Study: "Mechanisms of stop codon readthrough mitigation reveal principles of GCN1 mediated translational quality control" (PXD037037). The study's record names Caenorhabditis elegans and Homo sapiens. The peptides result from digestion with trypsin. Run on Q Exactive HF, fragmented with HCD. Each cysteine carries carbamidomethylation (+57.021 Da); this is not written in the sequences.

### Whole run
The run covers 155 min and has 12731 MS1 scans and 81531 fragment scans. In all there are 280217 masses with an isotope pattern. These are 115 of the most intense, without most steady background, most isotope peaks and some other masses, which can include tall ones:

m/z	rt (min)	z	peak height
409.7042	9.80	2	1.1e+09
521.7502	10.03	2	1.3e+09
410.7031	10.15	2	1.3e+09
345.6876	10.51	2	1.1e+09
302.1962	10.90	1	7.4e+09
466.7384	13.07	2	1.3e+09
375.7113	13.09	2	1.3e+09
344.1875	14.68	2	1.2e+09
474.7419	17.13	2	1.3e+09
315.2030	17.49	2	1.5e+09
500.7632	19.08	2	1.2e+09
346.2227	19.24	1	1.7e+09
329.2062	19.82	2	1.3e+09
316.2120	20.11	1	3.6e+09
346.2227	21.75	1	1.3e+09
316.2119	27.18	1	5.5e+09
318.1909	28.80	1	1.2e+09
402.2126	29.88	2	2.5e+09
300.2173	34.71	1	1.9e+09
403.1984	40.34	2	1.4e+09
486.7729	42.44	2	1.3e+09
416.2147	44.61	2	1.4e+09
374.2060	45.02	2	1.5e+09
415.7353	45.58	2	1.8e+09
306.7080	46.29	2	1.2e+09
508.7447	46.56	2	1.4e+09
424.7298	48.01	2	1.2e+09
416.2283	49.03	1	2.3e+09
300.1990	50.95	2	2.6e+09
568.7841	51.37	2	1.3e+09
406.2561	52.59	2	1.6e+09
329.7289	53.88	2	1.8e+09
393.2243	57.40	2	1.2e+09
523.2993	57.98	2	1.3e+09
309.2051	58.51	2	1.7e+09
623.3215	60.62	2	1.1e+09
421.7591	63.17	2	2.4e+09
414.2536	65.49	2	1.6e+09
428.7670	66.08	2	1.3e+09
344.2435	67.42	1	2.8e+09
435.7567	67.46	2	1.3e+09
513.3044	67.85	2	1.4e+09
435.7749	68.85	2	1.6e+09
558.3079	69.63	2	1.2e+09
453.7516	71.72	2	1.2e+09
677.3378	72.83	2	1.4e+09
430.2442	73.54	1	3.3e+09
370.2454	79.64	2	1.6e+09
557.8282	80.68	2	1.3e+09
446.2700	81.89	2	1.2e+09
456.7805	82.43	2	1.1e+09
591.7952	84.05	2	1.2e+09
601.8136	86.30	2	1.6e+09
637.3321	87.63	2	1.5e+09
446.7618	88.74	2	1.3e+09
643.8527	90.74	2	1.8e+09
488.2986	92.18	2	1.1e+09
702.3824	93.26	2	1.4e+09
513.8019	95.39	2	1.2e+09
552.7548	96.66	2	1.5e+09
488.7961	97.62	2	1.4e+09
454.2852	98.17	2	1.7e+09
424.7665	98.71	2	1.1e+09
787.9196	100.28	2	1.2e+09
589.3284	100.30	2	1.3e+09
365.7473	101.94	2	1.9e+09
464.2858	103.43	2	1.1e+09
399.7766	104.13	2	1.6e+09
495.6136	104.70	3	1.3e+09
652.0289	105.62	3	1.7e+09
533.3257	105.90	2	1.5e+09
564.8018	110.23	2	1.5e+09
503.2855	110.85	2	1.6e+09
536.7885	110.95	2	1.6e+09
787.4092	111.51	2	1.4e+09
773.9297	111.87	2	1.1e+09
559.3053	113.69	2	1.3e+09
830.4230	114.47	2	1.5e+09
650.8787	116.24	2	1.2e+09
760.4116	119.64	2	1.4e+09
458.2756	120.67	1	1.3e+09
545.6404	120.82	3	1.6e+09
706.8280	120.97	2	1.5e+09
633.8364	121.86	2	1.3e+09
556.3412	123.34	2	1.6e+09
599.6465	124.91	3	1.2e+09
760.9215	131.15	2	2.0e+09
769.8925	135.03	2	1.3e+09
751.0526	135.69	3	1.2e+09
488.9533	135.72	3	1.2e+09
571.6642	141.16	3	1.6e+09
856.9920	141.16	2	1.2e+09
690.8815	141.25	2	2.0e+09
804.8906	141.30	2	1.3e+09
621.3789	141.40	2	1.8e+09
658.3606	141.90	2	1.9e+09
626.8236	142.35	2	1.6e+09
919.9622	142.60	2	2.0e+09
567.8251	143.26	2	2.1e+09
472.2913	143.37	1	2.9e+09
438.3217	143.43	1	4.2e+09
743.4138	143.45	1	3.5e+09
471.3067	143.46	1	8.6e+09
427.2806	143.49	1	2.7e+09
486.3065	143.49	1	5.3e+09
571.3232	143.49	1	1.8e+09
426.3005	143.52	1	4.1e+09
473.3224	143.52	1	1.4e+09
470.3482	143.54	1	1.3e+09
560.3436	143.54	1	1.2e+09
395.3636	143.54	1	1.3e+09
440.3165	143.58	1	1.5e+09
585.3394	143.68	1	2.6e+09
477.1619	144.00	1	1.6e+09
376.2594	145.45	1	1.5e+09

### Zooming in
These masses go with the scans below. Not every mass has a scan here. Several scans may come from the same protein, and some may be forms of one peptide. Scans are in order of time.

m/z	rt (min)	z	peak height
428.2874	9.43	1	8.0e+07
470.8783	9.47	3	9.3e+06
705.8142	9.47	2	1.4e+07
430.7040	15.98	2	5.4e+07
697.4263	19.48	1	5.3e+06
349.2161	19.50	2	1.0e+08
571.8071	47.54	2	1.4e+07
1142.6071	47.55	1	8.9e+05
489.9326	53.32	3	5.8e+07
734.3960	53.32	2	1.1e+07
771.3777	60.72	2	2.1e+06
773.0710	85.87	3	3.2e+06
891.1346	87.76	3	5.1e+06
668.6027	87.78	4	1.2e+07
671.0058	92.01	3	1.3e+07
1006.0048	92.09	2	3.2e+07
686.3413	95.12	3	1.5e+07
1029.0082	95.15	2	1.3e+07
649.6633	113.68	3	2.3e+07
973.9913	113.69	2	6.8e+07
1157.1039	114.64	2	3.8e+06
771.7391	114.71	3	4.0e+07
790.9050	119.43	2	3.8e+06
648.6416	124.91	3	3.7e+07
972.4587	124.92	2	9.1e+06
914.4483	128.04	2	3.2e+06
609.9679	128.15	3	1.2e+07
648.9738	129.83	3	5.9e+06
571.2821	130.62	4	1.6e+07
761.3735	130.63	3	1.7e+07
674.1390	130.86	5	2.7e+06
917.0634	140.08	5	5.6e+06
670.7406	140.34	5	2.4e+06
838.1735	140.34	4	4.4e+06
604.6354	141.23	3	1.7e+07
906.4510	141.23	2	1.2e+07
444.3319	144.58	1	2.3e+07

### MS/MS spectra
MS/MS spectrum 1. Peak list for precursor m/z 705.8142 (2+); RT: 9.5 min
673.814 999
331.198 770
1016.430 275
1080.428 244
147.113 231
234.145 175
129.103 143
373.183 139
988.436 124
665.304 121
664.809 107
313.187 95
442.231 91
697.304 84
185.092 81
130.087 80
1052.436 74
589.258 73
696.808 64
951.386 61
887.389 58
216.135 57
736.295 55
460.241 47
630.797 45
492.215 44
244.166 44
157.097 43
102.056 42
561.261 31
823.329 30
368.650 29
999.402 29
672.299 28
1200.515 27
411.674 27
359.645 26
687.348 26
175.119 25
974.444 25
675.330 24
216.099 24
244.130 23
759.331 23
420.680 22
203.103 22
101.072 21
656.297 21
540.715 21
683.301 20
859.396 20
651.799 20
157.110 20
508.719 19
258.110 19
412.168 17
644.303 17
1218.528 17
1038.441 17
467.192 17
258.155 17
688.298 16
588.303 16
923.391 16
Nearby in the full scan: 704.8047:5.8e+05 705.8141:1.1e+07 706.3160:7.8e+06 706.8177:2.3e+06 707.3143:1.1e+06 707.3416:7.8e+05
Peptide candidates:
#1 RTDSEM[+15.9949]SQEPSK	99%
From: Nucleolar protein 16 (CELE_F49E2.5, A0A4V0IJD5)
Ions assigned:
147.113	y1 +K
234.145	y2 +S
331.198	y3 +P
460.241	y4 +E
588.303	y5 +Q
675.330	y6 +S
1038.441	y9 +SEM[+15.9949]
258.155	b2 +RT
373.183	b3 +D
589.258	b5 +SE
736.295	b6 +M[+15.9949]
368.650	b6 2+
823.329	b7 +S
412.168	b7 2+
951.386	b8 +Q
1080.428	b9 +E
540.715	b9 2+
129.103	y1-H2O
130.087	y1-NH3
216.135	y2-H2O
313.187	y3-H2O
442.231	y4-H2O
974.444	y9-CH4SO
672.299	b6-CH4SO
359.645	b6-H2O 2+
759.331	b7-CH4SO
887.389	b8-CH4SO
467.192	b8-H2O 2+
1016.430	b9-CH4SO
1200.515	b11-CH4SO
561.261	a5
923.391	a8
1052.436	a9
673.814	p-CH4SO 2+
696.808	p-H2O 2+
697.304	p-NH3 2+
157.097	internal-PS-CO
185.092	internal-PS
216.099	internal-SQ
258.110	internal-QE
101.072	Imm-Q
102.056	Imm-E

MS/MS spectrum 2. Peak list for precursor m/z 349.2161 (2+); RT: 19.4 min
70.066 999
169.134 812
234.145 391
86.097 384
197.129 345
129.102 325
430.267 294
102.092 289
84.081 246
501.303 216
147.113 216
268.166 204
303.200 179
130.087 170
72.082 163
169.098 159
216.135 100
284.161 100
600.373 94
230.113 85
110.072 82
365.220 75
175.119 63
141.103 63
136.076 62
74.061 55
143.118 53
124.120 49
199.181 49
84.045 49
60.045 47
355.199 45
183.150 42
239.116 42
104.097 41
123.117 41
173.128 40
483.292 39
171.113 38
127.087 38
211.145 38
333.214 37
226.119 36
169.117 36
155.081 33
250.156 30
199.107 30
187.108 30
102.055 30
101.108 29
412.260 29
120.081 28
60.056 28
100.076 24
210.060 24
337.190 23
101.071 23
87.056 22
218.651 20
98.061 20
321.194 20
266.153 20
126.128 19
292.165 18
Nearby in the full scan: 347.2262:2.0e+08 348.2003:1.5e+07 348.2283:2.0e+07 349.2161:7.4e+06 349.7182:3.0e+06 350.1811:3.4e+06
Peptide candidates:
#1 PVAPVSK	99%
From: Nucleolar protein 16 (CELE_F49E2.5, A0A4V0IJD5)
Ions assigned:
147.113	y1 +K
234.145	y2 +S
333.214	y3 +V
430.267	y4 +P
501.303	y5 +A
600.373	y6 +V
197.129	b2 +PV
268.166	b3 +A
365.220	b4 +P
129.102	y1-H2O
130.087	y1-NH3
216.135	y2-H2O
412.260	y4-H2O
483.292	y5-H2O
250.156	b3-H2O
169.134	a2
141.103	internal-AP-CO
143.118	internal-VA-CO
169.098	internal-AP
171.113	internal-VA
187.108	internal-VS
266.153	internal-PVS-H2O
284.161	internal-PVS
355.199	internal-APVS
60.045	Imm-S
70.066	Imm-P
72.082	Imm-V
84.081	Imm-K-NH3
101.108	Imm-K

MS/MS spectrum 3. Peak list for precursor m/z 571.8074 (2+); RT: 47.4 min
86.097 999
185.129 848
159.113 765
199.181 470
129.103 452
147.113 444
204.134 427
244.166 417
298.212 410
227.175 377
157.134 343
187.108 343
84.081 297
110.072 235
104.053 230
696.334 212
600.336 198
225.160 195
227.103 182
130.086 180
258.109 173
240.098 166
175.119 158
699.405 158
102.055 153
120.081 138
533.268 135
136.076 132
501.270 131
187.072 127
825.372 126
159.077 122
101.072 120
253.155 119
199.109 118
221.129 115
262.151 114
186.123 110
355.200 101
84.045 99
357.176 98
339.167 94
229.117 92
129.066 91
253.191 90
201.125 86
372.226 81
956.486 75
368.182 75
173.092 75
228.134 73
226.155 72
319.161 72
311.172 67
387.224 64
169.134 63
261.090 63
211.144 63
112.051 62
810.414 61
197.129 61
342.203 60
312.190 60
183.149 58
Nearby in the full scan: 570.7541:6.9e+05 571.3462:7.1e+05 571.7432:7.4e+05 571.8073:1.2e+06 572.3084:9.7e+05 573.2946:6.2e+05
Peptide candidates:
#1 SVEQVVEQPK	99%
From: Nucleolar protein 16 (CELE_F49E2.5, A0A4V0IJD5)
Ions assigned:
147.113	y1 +K
244.166	y2 +P
372.226	y3 +Q
501.270	y4 +E
600.336	y5 +V
699.405	y6 +V
187.108	b2 +SV
129.103	y1-H2O
130.086	y1-NH3
226.155	y2-H2O
355.200	y3-NH3
159.113	a2
339.167	internal-VEQ-H2O
357.176	internal-VEQ
84.045	Imm-E-H2O
84.081	Imm-K-NH3
101.072	Imm-Q
102.055	Imm-E

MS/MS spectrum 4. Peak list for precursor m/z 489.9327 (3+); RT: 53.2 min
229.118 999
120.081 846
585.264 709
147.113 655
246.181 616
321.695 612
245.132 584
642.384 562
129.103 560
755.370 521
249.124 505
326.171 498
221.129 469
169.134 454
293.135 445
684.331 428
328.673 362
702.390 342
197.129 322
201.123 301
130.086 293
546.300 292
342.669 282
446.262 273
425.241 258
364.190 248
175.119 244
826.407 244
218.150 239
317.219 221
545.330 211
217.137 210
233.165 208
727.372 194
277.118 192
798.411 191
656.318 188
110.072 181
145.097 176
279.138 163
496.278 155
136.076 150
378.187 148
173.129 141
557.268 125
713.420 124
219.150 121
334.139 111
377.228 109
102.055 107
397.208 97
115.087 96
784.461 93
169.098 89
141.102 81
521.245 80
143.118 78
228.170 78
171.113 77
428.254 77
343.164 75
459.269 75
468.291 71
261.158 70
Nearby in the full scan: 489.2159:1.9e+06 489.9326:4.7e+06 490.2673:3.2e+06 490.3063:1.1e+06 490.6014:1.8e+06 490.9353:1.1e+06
Peptide candidates:
#1 PDRSEVAAPVEVAK	99%
From: Nucleolar protein 16 (CELE_F49E2.5, A0A4V0IJD5)
Ions assigned:
147.113	y1 +K
218.150	y2 +A
317.219	y3 +V
446.262	y4 +E
545.330	y5 +V
642.384	y6 +P
321.695	y6 2+
713.420	y7 +A
784.461	y8 +A
585.264	b5
293.135	b5 2+
684.331	b6 +V
342.669	b6 2+
755.370	b7 +A
378.187	b7 2+
826.407	b8 +A
129.103	y1-H2O
130.086	y1-NH3
201.123	y2-NH3
428.254	y4-H2O
557.268	a5
727.372	a7
798.411	a8
326.171	internal-PVE
397.208	internal-APVE
425.241	internal-PVEV
496.278	internal-PVEVA
102.055	Imm-E

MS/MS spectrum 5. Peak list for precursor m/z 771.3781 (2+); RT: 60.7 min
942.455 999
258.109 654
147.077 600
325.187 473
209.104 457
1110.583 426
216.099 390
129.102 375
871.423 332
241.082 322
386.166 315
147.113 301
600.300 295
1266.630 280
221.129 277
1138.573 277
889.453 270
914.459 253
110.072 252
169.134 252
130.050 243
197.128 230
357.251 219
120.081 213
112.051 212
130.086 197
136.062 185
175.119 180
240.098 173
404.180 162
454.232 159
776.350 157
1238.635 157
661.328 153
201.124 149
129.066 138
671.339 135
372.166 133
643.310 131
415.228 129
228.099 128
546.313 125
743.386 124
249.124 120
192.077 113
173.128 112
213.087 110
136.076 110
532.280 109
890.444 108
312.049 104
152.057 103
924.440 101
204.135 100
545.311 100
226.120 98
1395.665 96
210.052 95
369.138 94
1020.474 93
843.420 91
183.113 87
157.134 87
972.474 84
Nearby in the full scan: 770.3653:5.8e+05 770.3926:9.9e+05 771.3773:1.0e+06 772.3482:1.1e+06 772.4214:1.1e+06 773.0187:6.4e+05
Peptide candidates:
#1 EERVEEVAPVQEQ	99%
From: Nucleolar protein 16 (CELE_F49E2.5, A0A4V0IJD5)
Ions assigned:
147.077	y1 +Q
404.180	y3 +QE
600.300	y5 +PV
671.339	y6 +A
643.310	b5
871.423	b7 +EV
942.455	b8 +A
1138.573	b10 +PV
1266.630	b11 +Q
1395.665	b12 +E
129.066	y1-H2O
130.050	y1-NH3
258.109	y2-H2O
386.166	y3-H2O
241.082	b2-H2O
924.440	b8-H2O
843.420	a7
914.459	a8
1110.583	a10
1238.635	a11
325.187	internal-PVQ
454.232	internal-PVQE

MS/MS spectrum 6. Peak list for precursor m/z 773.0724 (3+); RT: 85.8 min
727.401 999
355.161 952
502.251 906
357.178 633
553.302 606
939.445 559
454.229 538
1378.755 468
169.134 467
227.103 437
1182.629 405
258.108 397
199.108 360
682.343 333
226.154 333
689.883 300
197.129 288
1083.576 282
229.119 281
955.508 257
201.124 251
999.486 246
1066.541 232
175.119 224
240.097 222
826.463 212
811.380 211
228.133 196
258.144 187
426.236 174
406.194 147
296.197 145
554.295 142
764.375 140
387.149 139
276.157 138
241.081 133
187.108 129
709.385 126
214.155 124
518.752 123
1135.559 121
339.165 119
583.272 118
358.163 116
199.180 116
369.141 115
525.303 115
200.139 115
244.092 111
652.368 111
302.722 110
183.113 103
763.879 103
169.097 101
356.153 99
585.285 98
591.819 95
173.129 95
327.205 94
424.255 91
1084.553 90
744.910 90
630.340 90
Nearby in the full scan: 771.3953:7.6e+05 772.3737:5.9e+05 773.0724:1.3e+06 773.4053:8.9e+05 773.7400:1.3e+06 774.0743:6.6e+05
Peptide candidates:
#1 PEQVVEEQPVVQEVPKPEEK	99%
From: Nucleolar protein 16 (CELE_F49E2.5, A0A4V0IJD5)
Ions assigned:
276.157	y2 +EK
502.251	y4 +PE
630.340	y5 +K
727.401	y6 +P
826.463	y7 +V
955.508	y8 +E
1083.576	y9 +Q
1182.629	y10 +V
591.819	y10 2+
1378.755	y12 +PV
689.883	y12 2+
227.103	b2 +PE
355.161	b3 +Q
454.229	b4 +V
553.302	b5 +V
682.343	b6 +E
811.380	b7 +E
939.445	b8 +Q
1135.559	b10 +PV
258.144	y2-H2O
709.385	y6-H2O
1066.541	y9-NH3
744.910	y13-H2O 2+
199.108	a2
426.236	a4
525.303	a5
169.134	internal-PV-CO
197.129	internal-PV
200.139	internal-QV-CO
201.124	internal-VE-CO
226.154	internal-PK
228.133	internal-QV
229.119	internal-VE
240.097	internal-EQ-H2O
258.108	internal-EQ
296.197	internal-PVV
327.205	internal-QVV
339.165	internal-EQV-H2O
357.178	internal-EQV
358.163	internal-VEE
369.141	internal-EEQ-H2O
387.149	internal-EEQ
424.255	internal-QPVV
652.368	internal-PVVQEV

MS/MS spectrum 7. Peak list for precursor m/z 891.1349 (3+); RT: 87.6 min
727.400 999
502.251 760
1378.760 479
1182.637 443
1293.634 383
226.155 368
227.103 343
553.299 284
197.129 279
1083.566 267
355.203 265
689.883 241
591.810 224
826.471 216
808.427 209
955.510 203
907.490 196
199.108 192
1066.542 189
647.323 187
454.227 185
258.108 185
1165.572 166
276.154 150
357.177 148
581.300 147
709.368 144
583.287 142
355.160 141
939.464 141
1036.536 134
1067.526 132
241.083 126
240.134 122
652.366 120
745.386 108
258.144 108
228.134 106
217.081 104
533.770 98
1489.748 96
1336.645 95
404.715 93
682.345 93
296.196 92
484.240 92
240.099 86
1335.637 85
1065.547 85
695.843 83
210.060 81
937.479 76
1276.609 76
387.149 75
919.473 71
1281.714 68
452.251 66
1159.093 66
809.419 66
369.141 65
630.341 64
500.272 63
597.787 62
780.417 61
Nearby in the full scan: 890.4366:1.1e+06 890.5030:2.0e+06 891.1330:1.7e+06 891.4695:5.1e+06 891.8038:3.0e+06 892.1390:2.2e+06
Relative to scan 6, this peptide measures about 354.19 Da heavier. Shared peaks include that scan's y6, y7, y8, y9, y10, y10 2+, y12 and y12 2+. Shifted by that mass: scan 6's b4 to 808.427 (b7 here), b5 to 907.490 (b8 here), b6 to 1036.536 (b9 here), b7 to 1165.572 (b10 here), b8 to 1293.634 (b11 here).
Peptide candidates:
#1 PEKPEQVVEEQPVVQEVPKPEEK	99%
From: Nucleolar protein 16 (CELE_F49E2.5, A0A4V0IJD5)
Ions assigned:
276.154	y2 +EK
502.251	y4 +PE
630.341	y5 +K
727.400	y6 +P
826.471	y7 +V
955.510	y8 +E
1083.566	y9 +Q
1182.637	y10 +V
591.810	y10 2+
1281.714	y11 +V
1378.760	y12 +P
689.883	y12 2+
1159.093	y20 2+
227.103	b2 +PE
355.203	b3 +K
452.251	b4 +P
581.300	b5 +E
808.427	b7 +QV
404.715	b7 2+
907.490	b8 +V
1036.536	b9 +E
1165.572	b10 +E
583.287	b10 2+
1293.634	b11 +Q
647.323	b11 2+
695.843	b12 2+ +P
1489.748	b13 +V
745.386	b13 2+
258.144	y2-H2O
484.240	y4-H2O
1065.547	y9-H2O
1066.542	y9-NH3
533.770	y9-NH3 2+
809.419	y14-H2O 2+
1276.609	b11-NH3
199.108	a2
553.299	a5
197.129	internal-PV
226.155	internal-KP
228.134	internal-QV
240.099	internal-EQ-H2O
258.108	internal-EQ
296.196	internal-PVV
355.160	internal-PEQ
357.177	internal-EQV
369.141	internal-EEQ-H2O
387.149	internal-EEQ
454.227	internal-PEQV
652.366	internal-PVVQEV
682.345	internal-PEQVVE

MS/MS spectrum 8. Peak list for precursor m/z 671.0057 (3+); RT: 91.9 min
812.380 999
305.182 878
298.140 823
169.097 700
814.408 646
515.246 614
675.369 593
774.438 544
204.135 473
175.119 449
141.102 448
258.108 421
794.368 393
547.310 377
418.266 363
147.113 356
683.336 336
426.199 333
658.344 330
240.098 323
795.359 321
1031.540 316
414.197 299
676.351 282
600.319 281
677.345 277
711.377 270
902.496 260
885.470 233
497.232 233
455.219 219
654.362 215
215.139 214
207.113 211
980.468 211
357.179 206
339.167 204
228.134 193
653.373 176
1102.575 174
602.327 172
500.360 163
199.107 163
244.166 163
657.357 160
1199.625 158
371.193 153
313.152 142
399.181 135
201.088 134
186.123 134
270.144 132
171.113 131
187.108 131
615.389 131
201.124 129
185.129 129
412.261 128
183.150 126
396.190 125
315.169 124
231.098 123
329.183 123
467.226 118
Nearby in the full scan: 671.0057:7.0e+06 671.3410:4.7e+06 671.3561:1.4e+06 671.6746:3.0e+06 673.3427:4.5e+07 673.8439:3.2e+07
Peptide candidates:
#1 TPTNTPAEPAEQVQEITGK	99%
From: Nucleolar protein 16 (CELE_F49E2.5, A0A4V0IJD5)
Ions assigned:
147.113	y1 +K
204.135	y2 +G
305.182	y3 +T
418.266	y4 +I
547.310	y5 +E
675.369	y6 +Q
774.438	y7 +V
902.496	y8 +Q
1031.540	y9 +E
1102.575	y10 +A
1199.625	y11 +P
600.319	y11 2+
199.107	b2 +TP
414.197	b4 +TN
515.246	b5 +T
683.336	b7 +PA
812.380	b8 +E
980.468	b10 +PA
186.123	y2-H2O
187.108	y2-NH3
201.124	y4-NH3 2+
657.357	y6-H2O
658.344	y6-NH3
329.183	y6-H2O 2+
885.470	y8-NH3
396.190	b4-H2O
497.232	b5-H2O
794.368	b8-H2O
795.359	b8-NH3
171.113	a2
141.102	internal-PA-CO
169.097	internal-PA
201.088	internal-AE
215.139	internal-IT
228.134	internal-QV
240.098	internal-EQ-H2O
258.108	internal-EQ
270.144	internal-TPA
298.140	internal-PAE
313.152	internal-PTN
339.167	internal-EQV-H2O
357.179	internal-EQV
371.193	internal-QEI
426.199	internal-PAEQ

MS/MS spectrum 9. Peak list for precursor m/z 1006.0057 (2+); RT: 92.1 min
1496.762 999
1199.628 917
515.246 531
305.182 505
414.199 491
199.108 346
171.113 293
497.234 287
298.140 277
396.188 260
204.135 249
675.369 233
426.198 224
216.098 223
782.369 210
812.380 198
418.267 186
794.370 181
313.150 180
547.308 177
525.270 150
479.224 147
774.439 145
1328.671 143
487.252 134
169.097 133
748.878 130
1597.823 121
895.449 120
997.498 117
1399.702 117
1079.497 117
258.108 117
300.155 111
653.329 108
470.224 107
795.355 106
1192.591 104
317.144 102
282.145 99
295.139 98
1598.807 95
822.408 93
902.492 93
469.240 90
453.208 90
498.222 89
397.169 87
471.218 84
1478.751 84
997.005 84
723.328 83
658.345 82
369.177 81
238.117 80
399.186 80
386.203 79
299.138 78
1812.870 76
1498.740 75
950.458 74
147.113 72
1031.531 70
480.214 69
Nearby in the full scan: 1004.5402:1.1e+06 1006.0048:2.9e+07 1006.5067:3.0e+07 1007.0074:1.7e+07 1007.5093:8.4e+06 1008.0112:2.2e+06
Same neutral mass as scan 8, at another charge and at about the same time. Shared peaks include scan 8's y3, y4, y5, y6, y7, y8, y9 and y11.
Peptide candidates:
#1 TPTNTPAEPAEQVQEITGK	99%
From: Nucleolar protein 16 (CELE_F49E2.5, A0A4V0IJD5)
Ions assigned:
147.113	y1 +K
204.135	y2 +G
305.182	y3 +T
418.267	y4 +I
547.308	y5 +E
675.369	y6 +Q
774.439	y7 +V
902.492	y8 +Q
1031.531	y9 +E
1199.628	y11 +PA
1328.671	y12 +E
1399.702	y13 +A
1496.762	y14 +P
748.878	y14 2+
1597.823	y15 +T
199.108	b2 +TP
300.155	b3 +T
414.199	b4 +N
515.246	b5 +T
812.380	b8 +PAE
658.345	y6-NH3
1478.751	y14-H2O
282.145	b3-H2O
396.188	b4-H2O
397.169	b4-NH3
497.234	b5-H2O
498.222	b5-NH3
794.370	b8-H2O
795.355	b8-NH3
171.113	a2
386.203	a4
487.252	a5
997.005	p-H2O 2+
997.498	p-NH3 2+
169.097	internal-PA
216.098	internal-TN
258.108	internal-EQ
295.139	internal-PTN-H2O
298.140	internal-PAE
313.150	internal-PTN
317.144	internal-TNT
369.177	internal-AEPA
399.186	internal-TPAE
426.198	internal-PAEQ
525.270	internal-PAEQV
653.329	internal-PAEQVQ

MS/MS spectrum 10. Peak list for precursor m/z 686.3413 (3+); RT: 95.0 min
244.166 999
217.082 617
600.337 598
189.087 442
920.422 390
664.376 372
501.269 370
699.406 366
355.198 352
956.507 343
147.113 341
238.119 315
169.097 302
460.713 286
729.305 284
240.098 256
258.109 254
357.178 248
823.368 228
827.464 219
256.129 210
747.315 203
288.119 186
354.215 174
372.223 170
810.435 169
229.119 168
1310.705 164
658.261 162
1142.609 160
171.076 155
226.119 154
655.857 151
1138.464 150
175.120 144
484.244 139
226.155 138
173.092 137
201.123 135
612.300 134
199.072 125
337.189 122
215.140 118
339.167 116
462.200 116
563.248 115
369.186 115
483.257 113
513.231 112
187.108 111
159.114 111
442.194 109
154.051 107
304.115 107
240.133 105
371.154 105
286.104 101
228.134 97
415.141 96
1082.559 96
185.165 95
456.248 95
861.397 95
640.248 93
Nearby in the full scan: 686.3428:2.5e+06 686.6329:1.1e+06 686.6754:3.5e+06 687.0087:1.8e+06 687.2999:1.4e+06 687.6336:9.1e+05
Relative to scan 3, this peptide measures about 914.40 Da heavier. Shared peaks include scan 3's y1, y2, y3, y4, y5 and y6.
Peptide candidates:
#1 SESEATAAPASVEQVVEQPK	99%
From: Nucleolar protein 16 (CELE_F49E2.5, A0A4V0IJD5)
Ions assigned:
147.113	y1 +K
244.166	y2 +P
372.223	y3 +Q
501.269	y4 +E
600.337	y5 +V
699.406	y6 +V
827.464	y7 +Q
956.507	y8 +E
1142.609	y10 +SV
1310.705	y12 +PA
655.857	y12 2+
217.082	b2 +SE
304.115	b3 +S
747.315	b8
226.155	y2-H2O
354.215	y3-H2O
355.198	y3-NH3
483.257	y4-H2O
484.244	y4-NH3
810.435	y7-NH3
199.072	b2-H2O
286.104	b3-H2O
729.305	b8-H2O
189.087	a2
159.114	internal-SV-CO
169.097	internal-AP
173.092	internal-AT
187.108	internal-SV
201.123	internal-VE-CO
226.119	internal-QP
228.134	internal-QV
229.119	internal-VE
238.119	internal-PAS-H2O
240.098	internal-EQ-H2O
240.133	internal-AAP
256.129	internal-PAS
258.109	internal-EQ
288.119	internal-SEA
339.167	internal-VEQ-H2O
357.178	internal-VEQ
456.248	internal-VEQV
612.300	internal-PASVEQ

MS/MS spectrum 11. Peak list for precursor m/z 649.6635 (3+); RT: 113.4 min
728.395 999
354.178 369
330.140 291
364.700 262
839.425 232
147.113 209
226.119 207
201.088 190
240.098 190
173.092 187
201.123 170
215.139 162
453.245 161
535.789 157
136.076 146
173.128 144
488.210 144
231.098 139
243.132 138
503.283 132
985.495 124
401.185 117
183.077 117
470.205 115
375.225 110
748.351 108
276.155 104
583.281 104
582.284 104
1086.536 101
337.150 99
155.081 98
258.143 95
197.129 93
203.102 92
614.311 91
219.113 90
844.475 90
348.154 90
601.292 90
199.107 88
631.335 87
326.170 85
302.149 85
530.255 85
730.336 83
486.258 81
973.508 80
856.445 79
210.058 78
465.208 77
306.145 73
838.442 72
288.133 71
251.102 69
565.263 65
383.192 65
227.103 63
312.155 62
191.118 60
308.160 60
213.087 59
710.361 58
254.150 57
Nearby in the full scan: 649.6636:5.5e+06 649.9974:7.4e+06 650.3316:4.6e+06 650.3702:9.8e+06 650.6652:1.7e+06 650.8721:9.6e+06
Peptide candidates:
#1 EAFASLELTEQPQQVEK	99%
From: Nucleolar protein 16 (CELE_F49E2.5, A0A4V0IJD5)
Ions assigned:
147.113	y1 +K
276.155	y2 +E
375.225	y3 +V
503.283	y4 +Q
631.335	y5 +Q
728.395	y6 +P
364.700	y6 2+
856.445	y7 +Q
985.495	y8 +E
1086.536	y9 +T
201.088	b2 +EA
348.154	b3 +F
748.351	b7
258.143	y2-H2O
486.258	y4-NH3
614.311	y5-NH3
838.442	y7-H2O
839.425	y7-NH3
183.077	b2-H2O
330.140	b3-H2O
401.185	b4-H2O
488.210	b5-H2O
601.292	b6-H2O
730.336	b7-H2O
173.092	a2
173.128	internal-SL-CO
191.118	internal-AF-CO
197.129	internal-LT-H2O
201.123	internal-SL
203.102	internal-TE-CO
213.087	internal-TE-H2O
215.139	internal-LT
219.113	internal-AF
226.119	internal-QP
231.098	internal-TE
243.132	internal-LE
288.133	internal-FAS-H2O
306.145	internal-FAS
354.178	internal-QPQ
453.245	internal-PQQV
582.284	internal-PQQVE

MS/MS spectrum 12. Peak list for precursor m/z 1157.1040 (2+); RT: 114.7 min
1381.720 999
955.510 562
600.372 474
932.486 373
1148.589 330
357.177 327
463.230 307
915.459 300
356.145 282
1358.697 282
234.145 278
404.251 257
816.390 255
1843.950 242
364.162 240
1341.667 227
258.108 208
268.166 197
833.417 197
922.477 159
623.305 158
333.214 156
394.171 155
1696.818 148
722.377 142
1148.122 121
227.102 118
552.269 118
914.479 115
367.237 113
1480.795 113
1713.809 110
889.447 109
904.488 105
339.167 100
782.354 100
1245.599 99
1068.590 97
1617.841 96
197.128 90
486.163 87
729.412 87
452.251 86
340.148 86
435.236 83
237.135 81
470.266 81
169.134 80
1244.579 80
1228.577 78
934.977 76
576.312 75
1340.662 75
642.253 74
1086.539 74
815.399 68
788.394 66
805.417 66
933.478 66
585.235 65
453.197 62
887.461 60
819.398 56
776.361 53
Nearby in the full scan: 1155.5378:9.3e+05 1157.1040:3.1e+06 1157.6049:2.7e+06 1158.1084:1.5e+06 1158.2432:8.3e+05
Peptide candidates:
#1 QEVLPEHVPSEIPEEPVAVSK	99%
From: Nucleolar protein 16 (CELE_F49E2.5, A0A4V0IJD5)
Ions assigned:
234.145	y2 +SK
333.214	y3 +V
404.251	y4 +A
600.372	y6 +PV
729.412	y7 +E
955.510	y9 +PE
1068.590	y10 +I
1381.720	y13 +PSE
1480.795	y14 +V
1617.841	y15 +H
1843.950	y17 +PE
922.477	y17 2+
258.108	b2 +QE
357.177	b3 +V
470.266	b4 +L
833.417	b7 +PEH
932.486	b8 +V
1245.599	b11 +PSE
623.305	b11 2+
1358.697	b12 +I
339.167	b3-H2O
340.148	b3-NH3
452.251	b4-H2O
815.399	b7-H2O
816.390	b7-NH3
914.479	b8-H2O
915.459	b8-NH3
1228.577	b11-NH3
1341.667	b12-NH3
1696.818	b15-NH3
805.417	a7
904.488	a8
1148.589	p-NH3 2+
169.134	internal-VP-CO
197.128	internal-VP
227.102	internal-PE
237.135	internal-HV
268.166	internal-PVA
356.145	internal-PEE
364.162	internal-PEH
367.237	internal-PVAV
453.197	internal-PEEP
463.230	internal-PEHV
552.269	internal-PEEPV

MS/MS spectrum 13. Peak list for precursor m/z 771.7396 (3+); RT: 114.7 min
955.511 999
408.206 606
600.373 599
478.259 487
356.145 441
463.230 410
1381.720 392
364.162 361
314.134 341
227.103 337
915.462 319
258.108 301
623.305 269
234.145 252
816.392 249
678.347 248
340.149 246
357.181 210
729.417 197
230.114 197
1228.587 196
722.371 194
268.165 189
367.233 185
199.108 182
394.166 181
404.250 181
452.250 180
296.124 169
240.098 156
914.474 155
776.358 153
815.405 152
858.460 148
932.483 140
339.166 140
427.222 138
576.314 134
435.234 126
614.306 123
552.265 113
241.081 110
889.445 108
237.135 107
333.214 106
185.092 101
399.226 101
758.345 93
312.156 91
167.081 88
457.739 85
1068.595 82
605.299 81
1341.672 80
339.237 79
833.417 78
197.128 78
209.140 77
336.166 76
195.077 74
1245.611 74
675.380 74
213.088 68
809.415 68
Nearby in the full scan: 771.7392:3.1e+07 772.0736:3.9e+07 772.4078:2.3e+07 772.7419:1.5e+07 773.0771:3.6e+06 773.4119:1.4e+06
The same neutral mass as scan 12, at another charge and at about the same time. Recurring here: scan 12's y2, y3, y4, y6, y7, y9, y10 and y13.
Peptide candidates:
#1 QEVLPEHVPSEIPEEPVAVSK	99%
From: Nucleolar protein 16 (CELE_F49E2.5, A0A4V0IJD5)
Ions assigned:
234.145	y2 +SK
333.214	y3 +V
404.250	y4 +A
600.373	y6 +PV
729.417	y7 +E
858.460	y8 +E
955.511	y9 +P
478.259	y9 2+
1068.595	y10 +I
1381.720	y13 +PSE
258.108	b2 +QE
357.181	b3 +V
833.417	b7
932.483	b8 +V
1245.611	b11 +PSE
623.305	b11 2+
240.098	b2-H2O
241.081	b2-NH3
339.166	b3-H2O
340.149	b3-NH3
452.250	b4-H2O
678.347	b6-H2O
815.405	b7-H2O
816.392	b7-NH3
408.206	b7-H2O 2+
914.474	b8-H2O
915.462	b8-NH3
457.739	b8-H2O 2+
1228.587	b11-NH3
614.306	b11-H2O 2+
1341.672	b12-NH3
230.114	a2
167.081	internal-PS-H2O
185.092	internal-PS
197.128	internal-VP
199.108	internal-PE-CO
209.140	internal-HV-CO
227.103	internal-PE
237.135	internal-HV
268.165	internal-PVA
296.124	internal-PSE-H2O
314.134	internal-PSE
356.145	internal-PEE
364.162	internal-PEH
367.233	internal-PVAV
427.222	internal-PSEI
463.230	internal-PEHV
552.265	internal-PEEPV

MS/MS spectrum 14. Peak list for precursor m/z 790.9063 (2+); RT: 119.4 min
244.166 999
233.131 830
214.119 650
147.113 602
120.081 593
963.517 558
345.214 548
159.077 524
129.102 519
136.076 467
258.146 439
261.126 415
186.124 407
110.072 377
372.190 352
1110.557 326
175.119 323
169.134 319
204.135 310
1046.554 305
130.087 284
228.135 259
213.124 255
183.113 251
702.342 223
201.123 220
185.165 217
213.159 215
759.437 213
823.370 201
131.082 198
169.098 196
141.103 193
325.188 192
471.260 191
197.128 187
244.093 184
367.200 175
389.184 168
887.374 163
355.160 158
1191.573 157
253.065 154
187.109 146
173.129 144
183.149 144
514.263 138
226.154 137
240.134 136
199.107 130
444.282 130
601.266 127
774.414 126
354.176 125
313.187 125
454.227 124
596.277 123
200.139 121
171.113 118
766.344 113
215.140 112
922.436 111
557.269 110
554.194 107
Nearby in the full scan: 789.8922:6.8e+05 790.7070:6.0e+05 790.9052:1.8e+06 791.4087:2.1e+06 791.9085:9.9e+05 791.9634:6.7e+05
Peptide candidates:
#1 SAVNVM[+15.9949]GFSDIVTPK	99%
From: Nucleolar protein 16 (CELE_F49E2.5, A0A4V0IJD5)
Ions assigned:
147.113	y1 +K
244.166	y2 +P
345.214	y3 +T
444.282	y4 +V
759.437	y7 +SDI
963.517	y9 +GF
1110.557	y10 +M[+15.9949]
159.077	b2 +SA
258.146	b3 +V
372.190	b4 +N
471.260	b5 +V
129.102	y1-H2O
130.087	y1-NH3
226.154	y2-H2O
1046.554	y10-CH4SO
240.134	b3-H2O
354.176	b4-H2O
355.160	b4-NH3
454.227	b5-NH3
601.266	b6-NH3
131.082	a2
313.187	internal-VNV
120.081	Imm-F

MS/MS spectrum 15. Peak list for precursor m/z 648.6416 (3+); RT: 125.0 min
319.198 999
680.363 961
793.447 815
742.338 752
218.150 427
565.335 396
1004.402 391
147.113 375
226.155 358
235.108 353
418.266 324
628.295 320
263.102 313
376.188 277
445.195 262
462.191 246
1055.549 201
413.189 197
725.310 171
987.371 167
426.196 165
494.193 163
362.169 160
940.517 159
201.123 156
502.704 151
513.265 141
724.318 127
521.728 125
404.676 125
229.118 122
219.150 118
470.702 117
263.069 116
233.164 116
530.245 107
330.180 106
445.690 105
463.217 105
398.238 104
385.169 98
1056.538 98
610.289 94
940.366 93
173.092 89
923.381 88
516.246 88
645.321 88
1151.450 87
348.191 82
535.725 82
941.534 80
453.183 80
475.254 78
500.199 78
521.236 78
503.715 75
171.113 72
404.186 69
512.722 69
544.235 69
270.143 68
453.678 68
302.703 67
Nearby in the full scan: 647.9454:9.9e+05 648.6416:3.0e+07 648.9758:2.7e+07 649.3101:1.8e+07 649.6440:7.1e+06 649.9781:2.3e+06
Peptide candidates:
#1 KPTADDNM[+15.9949]DFLDFVTAK	99%
From: Nucleolar protein 16 (CELE_F49E2.5, A0A4V0IJD5)
Ions assigned:
147.113	y1 +K
218.150	y2 +A
319.198	y3 +T
418.266	y4 +V
565.335	y5 +F
680.363	y6 +D
793.447	y7 +L
940.517	y8 +F
1055.549	y9 +D
226.155	b2 +KP
398.238	b4 +TA
513.265	b5 +D
628.295	b6 +D
742.338	b7 +N
445.195	b8 2+ +M[+15.9949]
1004.402	b9 +D
502.704	b9 2+
201.123	y2-NH3
610.289	b6-H2O
725.310	b7-NH3
987.371	b9-NH3
494.193	b9-NH3 2+
173.092	internal-TA
229.118	internal-LD
235.108	internal-DF-CO
263.069	internal-M[+15.9949]D
263.102	internal-DF
270.143	internal-PTA
330.180	internal-FVT-H2O
348.191	internal-FVT
362.169	internal-DFV
376.188	internal-DFL
385.169	internal-PTAD
463.217	internal-DFVT
475.254	internal-LDFV
500.199	internal-PTADD

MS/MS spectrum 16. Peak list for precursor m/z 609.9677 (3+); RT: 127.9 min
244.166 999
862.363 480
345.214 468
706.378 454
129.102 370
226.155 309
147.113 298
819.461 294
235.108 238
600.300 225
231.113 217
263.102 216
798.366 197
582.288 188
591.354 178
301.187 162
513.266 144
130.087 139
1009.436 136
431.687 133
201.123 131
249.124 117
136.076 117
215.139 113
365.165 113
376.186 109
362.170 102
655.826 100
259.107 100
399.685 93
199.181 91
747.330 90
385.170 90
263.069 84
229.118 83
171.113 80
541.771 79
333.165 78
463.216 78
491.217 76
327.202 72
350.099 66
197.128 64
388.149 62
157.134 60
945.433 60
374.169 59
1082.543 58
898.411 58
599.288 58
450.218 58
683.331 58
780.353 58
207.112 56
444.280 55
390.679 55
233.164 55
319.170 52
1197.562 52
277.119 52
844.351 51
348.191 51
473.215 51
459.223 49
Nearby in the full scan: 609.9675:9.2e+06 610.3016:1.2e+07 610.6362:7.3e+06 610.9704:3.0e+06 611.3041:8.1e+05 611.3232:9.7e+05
Peptide candidates:
#1 KPTADSM[+15.9949]DFLDFVTPK	99%
From: Nucleolar protein 16 (CELE_F49E2.5, A0A4V0IJD5)
Ions assigned:
147.113	y1 +K
244.166	y2 +P
345.214	y3 +T
444.280	y4 +V
591.354	y5 +F
706.378	y6 +D
819.461	y7 +L
226.155	b2 +KP
327.202	b3 +T
513.266	b5 +AD
600.300	b6 +S
747.330	b7 +M[+15.9949]
374.169	b7 2+
862.363	b8 +D
431.687	b8 2+
1009.436	b9 +F
129.102	y1-H2O
130.087	y1-NH3
582.288	b6-H2O
365.165	b7-H2O 2+
798.366	b8-CH4SO
844.351	b8-H2O
945.433	b9-CH4SO
201.123	internal-VT
229.118	internal-LD
235.108	internal-DF-CO
263.069	internal-M[+15.9949]D
263.102	internal-DF
348.191	internal-FVT
350.099	internal-DSM[+15.9949]
362.170	internal-DFV
376.186	internal-DFL
385.170	internal-PTAD
463.216	internal-DFVT
491.217	internal-DFLD

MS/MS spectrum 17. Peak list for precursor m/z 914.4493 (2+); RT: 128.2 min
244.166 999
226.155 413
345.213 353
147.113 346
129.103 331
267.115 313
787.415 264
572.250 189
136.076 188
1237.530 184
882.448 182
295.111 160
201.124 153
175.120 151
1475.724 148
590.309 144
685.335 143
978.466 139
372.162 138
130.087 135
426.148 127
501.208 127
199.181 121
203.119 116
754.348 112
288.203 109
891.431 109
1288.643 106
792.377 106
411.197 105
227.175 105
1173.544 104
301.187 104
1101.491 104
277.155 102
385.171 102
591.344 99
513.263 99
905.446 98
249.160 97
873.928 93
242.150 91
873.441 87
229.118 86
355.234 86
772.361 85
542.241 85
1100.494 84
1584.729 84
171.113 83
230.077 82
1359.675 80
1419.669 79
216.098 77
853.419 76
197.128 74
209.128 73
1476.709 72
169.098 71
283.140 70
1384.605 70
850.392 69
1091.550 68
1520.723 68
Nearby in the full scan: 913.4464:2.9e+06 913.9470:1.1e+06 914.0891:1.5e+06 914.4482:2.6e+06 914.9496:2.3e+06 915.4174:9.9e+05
Same neutral mass as scan 16, at another charge and at about the same time. The peaks in common include scan 16's b2, b5, y1, y2, y3 and y5.
Peptide candidates:
#1 KPTADSM[+15.9949]DFLDFVTPK	99%
From: Nucleolar protein 16 (CELE_F49E2.5, A0A4V0IJD5)
Ions assigned:
147.113	y1 +K
244.166	y2 +P
345.213	y3 +T
591.344	y5 +FV
850.392	y15 2+
226.155	b2 +KP
513.263	b5 +TAD
1237.530	b11
1384.605	b12 +F
1584.729	b14 +VT
129.103	y1-H2O
130.087	y1-NH3
209.128	b2-NH3
1173.544	b11-CH4SO
1419.669	b13-CH4SO
1520.723	b14-CH4SO
882.448	p-CH4SO 2+
905.446	p-H2O 2+
385.171	internal-PTAD

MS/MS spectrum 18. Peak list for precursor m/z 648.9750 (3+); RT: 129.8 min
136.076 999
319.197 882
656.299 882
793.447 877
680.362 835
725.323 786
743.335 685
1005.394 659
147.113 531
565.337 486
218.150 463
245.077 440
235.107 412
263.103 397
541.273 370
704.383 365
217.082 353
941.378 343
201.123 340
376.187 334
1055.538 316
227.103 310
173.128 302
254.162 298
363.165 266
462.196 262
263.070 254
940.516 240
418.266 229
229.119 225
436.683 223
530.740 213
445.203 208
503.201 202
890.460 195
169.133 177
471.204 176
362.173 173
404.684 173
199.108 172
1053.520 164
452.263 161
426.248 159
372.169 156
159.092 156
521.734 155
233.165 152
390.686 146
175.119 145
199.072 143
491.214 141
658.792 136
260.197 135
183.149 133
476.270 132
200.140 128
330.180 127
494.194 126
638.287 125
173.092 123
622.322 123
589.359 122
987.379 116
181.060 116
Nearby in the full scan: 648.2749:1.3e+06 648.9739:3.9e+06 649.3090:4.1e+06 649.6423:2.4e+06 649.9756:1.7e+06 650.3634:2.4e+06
Peptide candidates:
#1 RPTADDSM[+15.9949]DFLDFVTAK	99%
From: Nucleolar protein 16 (CELE_F49E2.5, A0A4V0IJD5)
Ions assigned:
147.113	y1 +K
218.150	y2 +A
319.197	y3 +T
418.266	y4 +V
565.337	y5 +F
680.362	y6 +D
793.447	y7 +L
940.516	y8 +F
1055.538	y9 +D
254.162	b2 +RP
426.248	b4 +TA
541.273	b5 +D
656.299	b6 +D
743.335	b7 +S
372.169	b7 2+
1005.394	b9 +M[+15.9949]D
503.201	b9 2+
200.140	y2-H2O
201.123	y2-NH3
638.287	b6-H2O
725.323	b7-H2O
363.165	b7-H2O 2+
436.683	b8-H2O 2+
987.379	b9-H2O
494.194	b9-H2O 2+
173.092	internal-TA
199.108	internal-PT
229.119	internal-LD
235.107	internal-DF-CO
263.070	internal-M[+15.9949]D
263.103	internal-DF
362.173	internal-DFV
376.187	internal-DFL
491.214	internal-DFLD

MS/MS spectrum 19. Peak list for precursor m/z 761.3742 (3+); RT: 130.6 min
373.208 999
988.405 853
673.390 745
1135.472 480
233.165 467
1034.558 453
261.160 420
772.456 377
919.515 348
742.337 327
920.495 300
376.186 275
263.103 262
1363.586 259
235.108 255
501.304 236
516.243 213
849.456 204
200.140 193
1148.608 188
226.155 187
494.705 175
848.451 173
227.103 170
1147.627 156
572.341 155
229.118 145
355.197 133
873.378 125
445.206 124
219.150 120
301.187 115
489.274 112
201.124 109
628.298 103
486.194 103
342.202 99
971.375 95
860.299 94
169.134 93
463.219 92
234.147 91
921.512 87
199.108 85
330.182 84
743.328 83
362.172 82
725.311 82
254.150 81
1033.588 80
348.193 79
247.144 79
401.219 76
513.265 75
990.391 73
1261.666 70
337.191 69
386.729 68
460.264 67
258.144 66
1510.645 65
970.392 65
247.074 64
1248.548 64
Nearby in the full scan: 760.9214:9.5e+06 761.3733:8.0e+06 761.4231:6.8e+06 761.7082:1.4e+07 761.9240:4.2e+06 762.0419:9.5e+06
Relative to scan 15, the neutral mass is about 338.20 Da heavier. The peaks in common include that scan's b2, b5, b6 and b7.
Peptide candidates:
#1 KPTADDNMDFLDFVTAKPEK	99%
From: Nucleolar protein 16 (CELE_F49E2.5, A0A4V0IJD5)
Ions assigned:
373.208	y3 +PEK
501.304	y4 +K
572.341	y5 +A
673.390	y6 +T
772.456	y7 +V
386.729	y7 2+
919.515	y8 +F
460.264	y8 2+
1034.558	y9 +D
1147.627	y10 +L
226.155	b2 +KP
513.265	b5 +TAD
628.298	b6 +D
742.337	b7 +N
873.378	b8 +M
988.405	b9 +D
494.705	b9 2+
1135.472	b10 +F
1248.548	b11 +L
1363.586	b12 +D
1510.645	b13 +F
258.144	y2-H2O
355.197	y3-H2O
725.311	b7-NH3
970.392	b9-H2O
971.375	b9-NH3
486.194	b9-NH3 2+
199.108	internal-PT
200.140	internal-AK
201.124	internal-VT
219.150	internal-FV-CO
227.103	internal-PE
229.118	internal-LD
233.165	internal-FL-CO
235.108	internal-DF-CO
247.074	internal-MD
247.144	internal-FV
261.160	internal-FL
263.103	internal-DF
301.187	internal-TAK
330.182	internal-FVT-H2O
348.193	internal-FVT
362.172	internal-DFV
376.186	internal-DFL
463.219	internal-DFVT

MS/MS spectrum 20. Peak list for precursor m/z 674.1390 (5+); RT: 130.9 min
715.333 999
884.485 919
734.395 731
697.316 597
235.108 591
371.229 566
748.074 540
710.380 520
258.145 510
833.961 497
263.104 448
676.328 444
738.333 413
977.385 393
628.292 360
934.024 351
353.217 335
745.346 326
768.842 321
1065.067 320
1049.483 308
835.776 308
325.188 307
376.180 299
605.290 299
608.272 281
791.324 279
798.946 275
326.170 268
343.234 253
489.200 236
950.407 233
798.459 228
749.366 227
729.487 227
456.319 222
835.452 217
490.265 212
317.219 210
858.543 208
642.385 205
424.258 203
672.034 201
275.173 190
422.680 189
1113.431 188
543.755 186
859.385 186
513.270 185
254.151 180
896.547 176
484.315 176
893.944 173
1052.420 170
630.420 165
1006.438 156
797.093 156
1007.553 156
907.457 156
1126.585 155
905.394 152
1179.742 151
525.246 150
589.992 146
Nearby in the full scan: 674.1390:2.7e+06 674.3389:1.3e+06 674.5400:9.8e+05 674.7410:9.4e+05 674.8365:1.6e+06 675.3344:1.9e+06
Peptide candidates:
#1 KPTADDSM[+15.9949]DFLDFVTAKPDRSEVAAPVEVAK as its M+1 isotope	90%
From: Nucleolar protein 16 (CELE_F49E2.5, A0A4V0IJD5)
Ions assigned:
317.219	y3 +VAK
642.385	y6 +PVE
734.395	y14 2+
833.961	y16 2+ +AK
884.485	y17 2+ +T
589.992	y17 3+
934.024	y18 2+ +V
1007.553	y19 2+ +F
672.034	y19 3+
1065.067	y20 2+ +D
710.380	y20 3+
748.074	y21 3+ +L
797.093	y22 3+ +F
835.452	y23 3+ +D
513.270	b5
628.292	b6 +D
715.333	b7 +S
977.385	b9 +M[+15.9949]D
489.200	b9 2+
697.316	b7-H2O
422.680	b8-H2O 2+
235.108	internal-DF-CO
263.104	internal-DF
326.170	internal-PVE

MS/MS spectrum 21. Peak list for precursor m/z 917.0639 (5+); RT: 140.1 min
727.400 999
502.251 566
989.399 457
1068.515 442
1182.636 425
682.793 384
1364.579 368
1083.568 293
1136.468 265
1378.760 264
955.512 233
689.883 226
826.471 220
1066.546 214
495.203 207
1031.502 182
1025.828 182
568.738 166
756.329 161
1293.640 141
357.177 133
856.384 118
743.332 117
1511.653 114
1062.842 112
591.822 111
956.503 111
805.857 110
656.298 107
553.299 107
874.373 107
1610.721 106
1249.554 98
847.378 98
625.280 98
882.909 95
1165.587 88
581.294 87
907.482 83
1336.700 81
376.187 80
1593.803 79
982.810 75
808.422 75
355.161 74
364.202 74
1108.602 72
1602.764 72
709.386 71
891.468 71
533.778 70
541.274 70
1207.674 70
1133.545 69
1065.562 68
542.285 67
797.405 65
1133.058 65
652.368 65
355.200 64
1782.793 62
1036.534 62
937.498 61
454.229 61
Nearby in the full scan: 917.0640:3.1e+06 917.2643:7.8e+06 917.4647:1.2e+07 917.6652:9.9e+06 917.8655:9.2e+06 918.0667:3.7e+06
Relative to scan 7, the neutral mass is about 1909.90 Da heavier. The peaks in common include scan 7's y6, y7, y8, y9, y10, y10 2+, y12 and y12 2+.
Peptide candidates:
#1 RPTADDSMDFLDFVTAKPEKPEQVVEEQPVVQEVPKPEEK	99%
From: Nucleolar protein 16 (CELE_F49E2.5, A0A4V0IJD5)
Ions assigned:
502.251	y4
727.400	y6 +PK
364.202	y6 2+
826.471	y7 +V
955.512	y8 +E
1083.568	y9 +Q
542.285	y9 2+
1182.636	y10 +V
591.822	y10 2+
1378.760	y12 +PV
689.883	y12 2+
541.274	b5
656.298	b6 +D
743.332	b7 +S
874.373	b8 +M
989.399	b9 +D
495.203	b9 2+
1136.468	b10 +F
568.738	b10 2+
1249.554	b11 +L
625.280	b11 2+
1364.579	b12 +D
682.793	b12 2+
1511.653	b13 +F
756.329	b13 2+
1610.721	b14 +V
805.857	b14 2+
856.384	b15 2+ +T
1782.793	b16 +A
982.810	b26 3+
1025.828	b27 3+ +E
1068.515	b28 3+ +Q
709.386	y6-H2O
355.200	y6-H2O 2+
937.498	y8-H2O
1065.562	y9-H2O
1066.546	y9-NH3
533.778	y9-NH3 2+
847.378	b15-H2O 2+
355.161	internal-PEQ
357.177	internal-EQV
376.187	internal-DFL
454.229	internal-PEQV
553.299	internal-PEQVV
581.294	internal-PEKPE
652.368	internal-PVVQEV

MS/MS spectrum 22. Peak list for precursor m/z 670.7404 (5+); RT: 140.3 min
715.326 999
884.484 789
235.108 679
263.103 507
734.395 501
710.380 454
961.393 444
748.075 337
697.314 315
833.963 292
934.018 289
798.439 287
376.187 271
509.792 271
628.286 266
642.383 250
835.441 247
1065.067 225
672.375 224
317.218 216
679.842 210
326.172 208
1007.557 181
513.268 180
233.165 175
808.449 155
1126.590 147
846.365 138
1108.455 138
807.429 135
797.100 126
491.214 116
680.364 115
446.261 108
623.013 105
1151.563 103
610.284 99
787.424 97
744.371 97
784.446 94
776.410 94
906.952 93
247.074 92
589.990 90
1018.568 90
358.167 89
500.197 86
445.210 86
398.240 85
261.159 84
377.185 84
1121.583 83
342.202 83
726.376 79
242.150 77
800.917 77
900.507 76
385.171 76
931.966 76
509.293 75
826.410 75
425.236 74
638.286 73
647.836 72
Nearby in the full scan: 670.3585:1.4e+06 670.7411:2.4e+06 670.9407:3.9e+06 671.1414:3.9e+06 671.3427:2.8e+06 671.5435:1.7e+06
Against scan 4, the neutral mass is about 1881.89 Da heavier. Shared peaks include that scan's y3, y4 and y6.
Peptide candidates:
#1 KPTADDSMDFLDFVTAKPDRSEVAAPVEVAK	99%
From: Nucleolar protein 16 (CELE_F49E2.5, A0A4V0IJD5)
Ions assigned:
317.218	y3 +VAK
446.261	y4 +E
642.383	y6 +PV
734.395	y14 2+
798.439	y15 2+ +K
833.963	y16 2+ +A
884.484	y17 2+ +T
589.990	y17 3+
934.018	y18 2+ +V
623.013	y18 3+
1007.557	y19 2+ +F
1065.067	y20 2+ +D
710.380	y20 3+
748.075	y21 3+ +L
797.100	y22 3+ +F
835.441	y23 3+ +D
398.240	b4
513.268	b5 +D
628.286	b6 +D
715.326	b7 +S
358.167	b7 2+
846.365	b8 +M
961.393	b9 +D
1108.455	b10 +F
610.284	b6-H2O
697.314	b7-H2O
233.165	internal-FL-CO
235.108	internal-DF-CO
242.150	internal-VAA
247.074	internal-MD
261.159	internal-FL
263.103	internal-DF
326.172	internal-PVE
376.187	internal-DFL
385.171	internal-PTAD
425.236	internal-PVEV
491.214	internal-DFLD
500.197	internal-PTADD

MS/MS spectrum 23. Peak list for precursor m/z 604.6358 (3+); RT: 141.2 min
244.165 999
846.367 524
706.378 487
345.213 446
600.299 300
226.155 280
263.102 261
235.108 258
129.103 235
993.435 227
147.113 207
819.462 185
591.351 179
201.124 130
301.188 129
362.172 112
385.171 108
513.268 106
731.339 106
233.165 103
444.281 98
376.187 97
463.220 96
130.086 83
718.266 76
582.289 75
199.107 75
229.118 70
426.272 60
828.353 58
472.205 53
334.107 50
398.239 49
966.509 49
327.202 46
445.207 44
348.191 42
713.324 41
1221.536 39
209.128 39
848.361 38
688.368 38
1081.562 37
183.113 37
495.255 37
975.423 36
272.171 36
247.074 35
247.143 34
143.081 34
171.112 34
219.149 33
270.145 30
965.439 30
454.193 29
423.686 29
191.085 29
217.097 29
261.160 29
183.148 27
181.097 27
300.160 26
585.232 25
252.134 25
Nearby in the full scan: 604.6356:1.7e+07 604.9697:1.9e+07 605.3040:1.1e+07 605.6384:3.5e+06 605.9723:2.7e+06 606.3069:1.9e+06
Against scan 16, this peptide measures about 16.00 Da lighter. Shared peaks include scan 16's b6, y1, y2, y3, y4, y5, y6 and y7. Shifted by that mass, divided by the ion's charge: scan 16's b7 to 731.339, b8 to 846.367, b8 2+ to 423.686, b9 to 993.435.
Peptide candidates:
#1 KPTADSMDFLDFVTPK	99%
From: Nucleolar protein 16 (CELE_F49E2.5, A0A4V0IJD5)
Ions assigned:
147.113	y1 +K
244.165	y2 +P
345.213	y3 +T
444.281	y4 +V
591.351	y5 +F
706.378	y6 +D
819.462	y7 +L
1081.562	y9 +DF
226.155	b2 +KP
327.202	b3 +T
398.239	b4 +A
513.268	b5 +D
600.299	b6 +S
731.339	b7 +M
846.367	b8 +D
423.686	b8 2+
993.435	b9 +F
1221.536	b11 +LD
129.103	y1-H2O
130.086	y1-NH3
426.272	y4-H2O
688.368	y6-H2O
209.128	b2-NH3
495.255	b5-H2O
582.289	b6-H2O
713.324	b7-H2O
828.353	b8-H2O
975.423	b9-H2O
965.439	a9
171.112	internal-PT-CO
181.097	internal-PT-H2O
183.113	internal-VT-H2O
199.107	internal-PT
201.124	internal-VT
219.149	internal-FV-CO
229.118	internal-LD
233.165	internal-FL-CO
235.108	internal-DF-CO
247.074	internal-MD
247.143	internal-FV
252.134	internal-PTA-H2O
261.160	internal-FL
263.102	internal-DF
270.145	internal-PTA
334.107	internal-DSM
348.191	internal-FVT
362.172	internal-DFV
376.187	internal-DFL
385.171	internal-PTAD
463.220	internal-DFVT
472.205	internal-PTADS

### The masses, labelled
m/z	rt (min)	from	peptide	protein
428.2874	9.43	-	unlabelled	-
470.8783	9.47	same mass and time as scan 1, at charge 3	RTDSEM[+15.9949]SQEPSK	Nucleolar protein 16 (A0A4V0IJD5)
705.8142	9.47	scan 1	RTDSEM[+15.9949]SQEPSK	Nucleolar protein 16 (A0A4V0IJD5)
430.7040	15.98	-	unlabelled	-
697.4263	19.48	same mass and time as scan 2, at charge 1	PVAPVSK	Nucleolar protein 16 (A0A4V0IJD5)
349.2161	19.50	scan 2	PVAPVSK	Nucleolar protein 16 (A0A4V0IJD5)
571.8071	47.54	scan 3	SVEQVVEQPK	Nucleolar protein 16 (A0A4V0IJD5)
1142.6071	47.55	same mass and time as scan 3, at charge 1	SVEQVVEQPK	Nucleolar protein 16 (A0A4V0IJD5)
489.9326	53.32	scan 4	PDRSEVAAPVEVAK	Nucleolar protein 16 (A0A4V0IJD5)
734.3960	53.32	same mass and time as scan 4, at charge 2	PDRSEVAAPVEVAK	Nucleolar protein 16 (A0A4V0IJD5)
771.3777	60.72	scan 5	EERVEEVAPVQEQ	Nucleolar protein 16 (A0A4V0IJD5)
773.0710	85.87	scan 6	PEQVVEEQPVVQEVPKPEEK	Nucleolar protein 16 (A0A4V0IJD5)
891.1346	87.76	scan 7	PEKPEQVVEEQPVVQEVPKPEEK	Nucleolar protein 16 (A0A4V0IJD5)
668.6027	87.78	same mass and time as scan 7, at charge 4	PEKPEQVVEEQPVVQEVPKPEEK	Nucleolar protein 16 (A0A4V0IJD5)
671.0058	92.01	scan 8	TPTNTPAEPAEQVQEITGK	Nucleolar protein 16 (A0A4V0IJD5)
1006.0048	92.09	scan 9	TPTNTPAEPAEQVQEITGK	Nucleolar protein 16 (A0A4V0IJD5)
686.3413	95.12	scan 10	SESEATAAPASVEQVVEQPK	Nucleolar protein 16 (A0A4V0IJD5)
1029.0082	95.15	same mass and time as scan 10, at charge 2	SESEATAAPASVEQVVEQPK	Nucleolar protein 16 (A0A4V0IJD5)
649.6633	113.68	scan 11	EAFASLELTEQPQQVEK	Nucleolar protein 16 (A0A4V0IJD5)
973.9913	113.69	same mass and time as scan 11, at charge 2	EAFASLELTEQPQQVEK	Nucleolar protein 16 (A0A4V0IJD5)
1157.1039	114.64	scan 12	QEVLPEHVPSEIPEEPVAVSK	Nucleolar protein 16 (A0A4V0IJD5)
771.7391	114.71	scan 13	QEVLPEHVPSEIPEEPVAVSK	Nucleolar protein 16 (A0A4V0IJD5)
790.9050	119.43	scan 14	SAVNVM[+15.9949]GFSDIVTPK	Nucleolar protein 16 (A0A4V0IJD5)
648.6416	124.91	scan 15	KPTADDNM[+15.9949]DFLDFVTAK	Nucleolar protein 16 (A0A4V0IJD5)
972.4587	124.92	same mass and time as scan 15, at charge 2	KPTADDNM[+15.9949]DFLDFVTAK	Nucleolar protein 16 (A0A4V0IJD5)
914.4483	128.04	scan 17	KPTADSM[+15.9949]DFLDFVTPK	Nucleolar protein 16 (A0A4V0IJD5)
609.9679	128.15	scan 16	KPTADSM[+15.9949]DFLDFVTPK	Nucleolar protein 16 (A0A4V0IJD5)
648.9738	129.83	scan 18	RPTADDSM[+15.9949]DFLDFVTAK	Nucleolar protein 16 (A0A4V0IJD5)
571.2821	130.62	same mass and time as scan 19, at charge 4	KPTADDNMDFLDFVTAKPEK	Nucleolar protein 16 (A0A4V0IJD5)
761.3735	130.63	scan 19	KPTADDNMDFLDFVTAKPEK	Nucleolar protein 16 (A0A4V0IJD5)
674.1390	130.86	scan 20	KPTADDSM[+15.9949]DFLDFVTAKPDRSEVAAPVEVAK as its M+1 isotope	Nucleolar protein 16 (A0A4V0IJD5)
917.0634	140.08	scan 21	RPTADDSMDFLDFVTAKPEKPEQVVEEQPVVQEVPKPEEK	Nucleolar protein 16 (A0A4V0IJD5)
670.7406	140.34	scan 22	KPTADDSMDFLDFVTAKPDRSEVAAPVEVAK	Nucleolar protein 16 (A0A4V0IJD5)
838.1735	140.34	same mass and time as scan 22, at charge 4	KPTADDSMDFLDFVTAKPDRSEVAAPVEVAK	Nucleolar protein 16 (A0A4V0IJD5)
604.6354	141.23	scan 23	KPTADSMDFLDFVTPK	Nucleolar protein 16 (A0A4V0IJD5)
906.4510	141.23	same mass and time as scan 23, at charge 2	KPTADSMDFLDFVTPK	Nucleolar protein 16 (A0A4V0IJD5)
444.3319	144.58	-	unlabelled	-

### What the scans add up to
- Scans 1, 2, 3, 4, 5, 6, 7, 8, 9, 10, 11, 12, 13, 14, 15, 16, 17, 18, 19, 20, 21, 22 and 23: 18 peptides of Nucleolar protein 16 (CELE_F49E2.5, A0A4V0IJD5). These scans cover residues 53-69, 196-214, 223-242, 322-338, 448-478, 535-547, 567-606, 643-657, 671-707, 782-793 and 812-838 of its 1285 residues.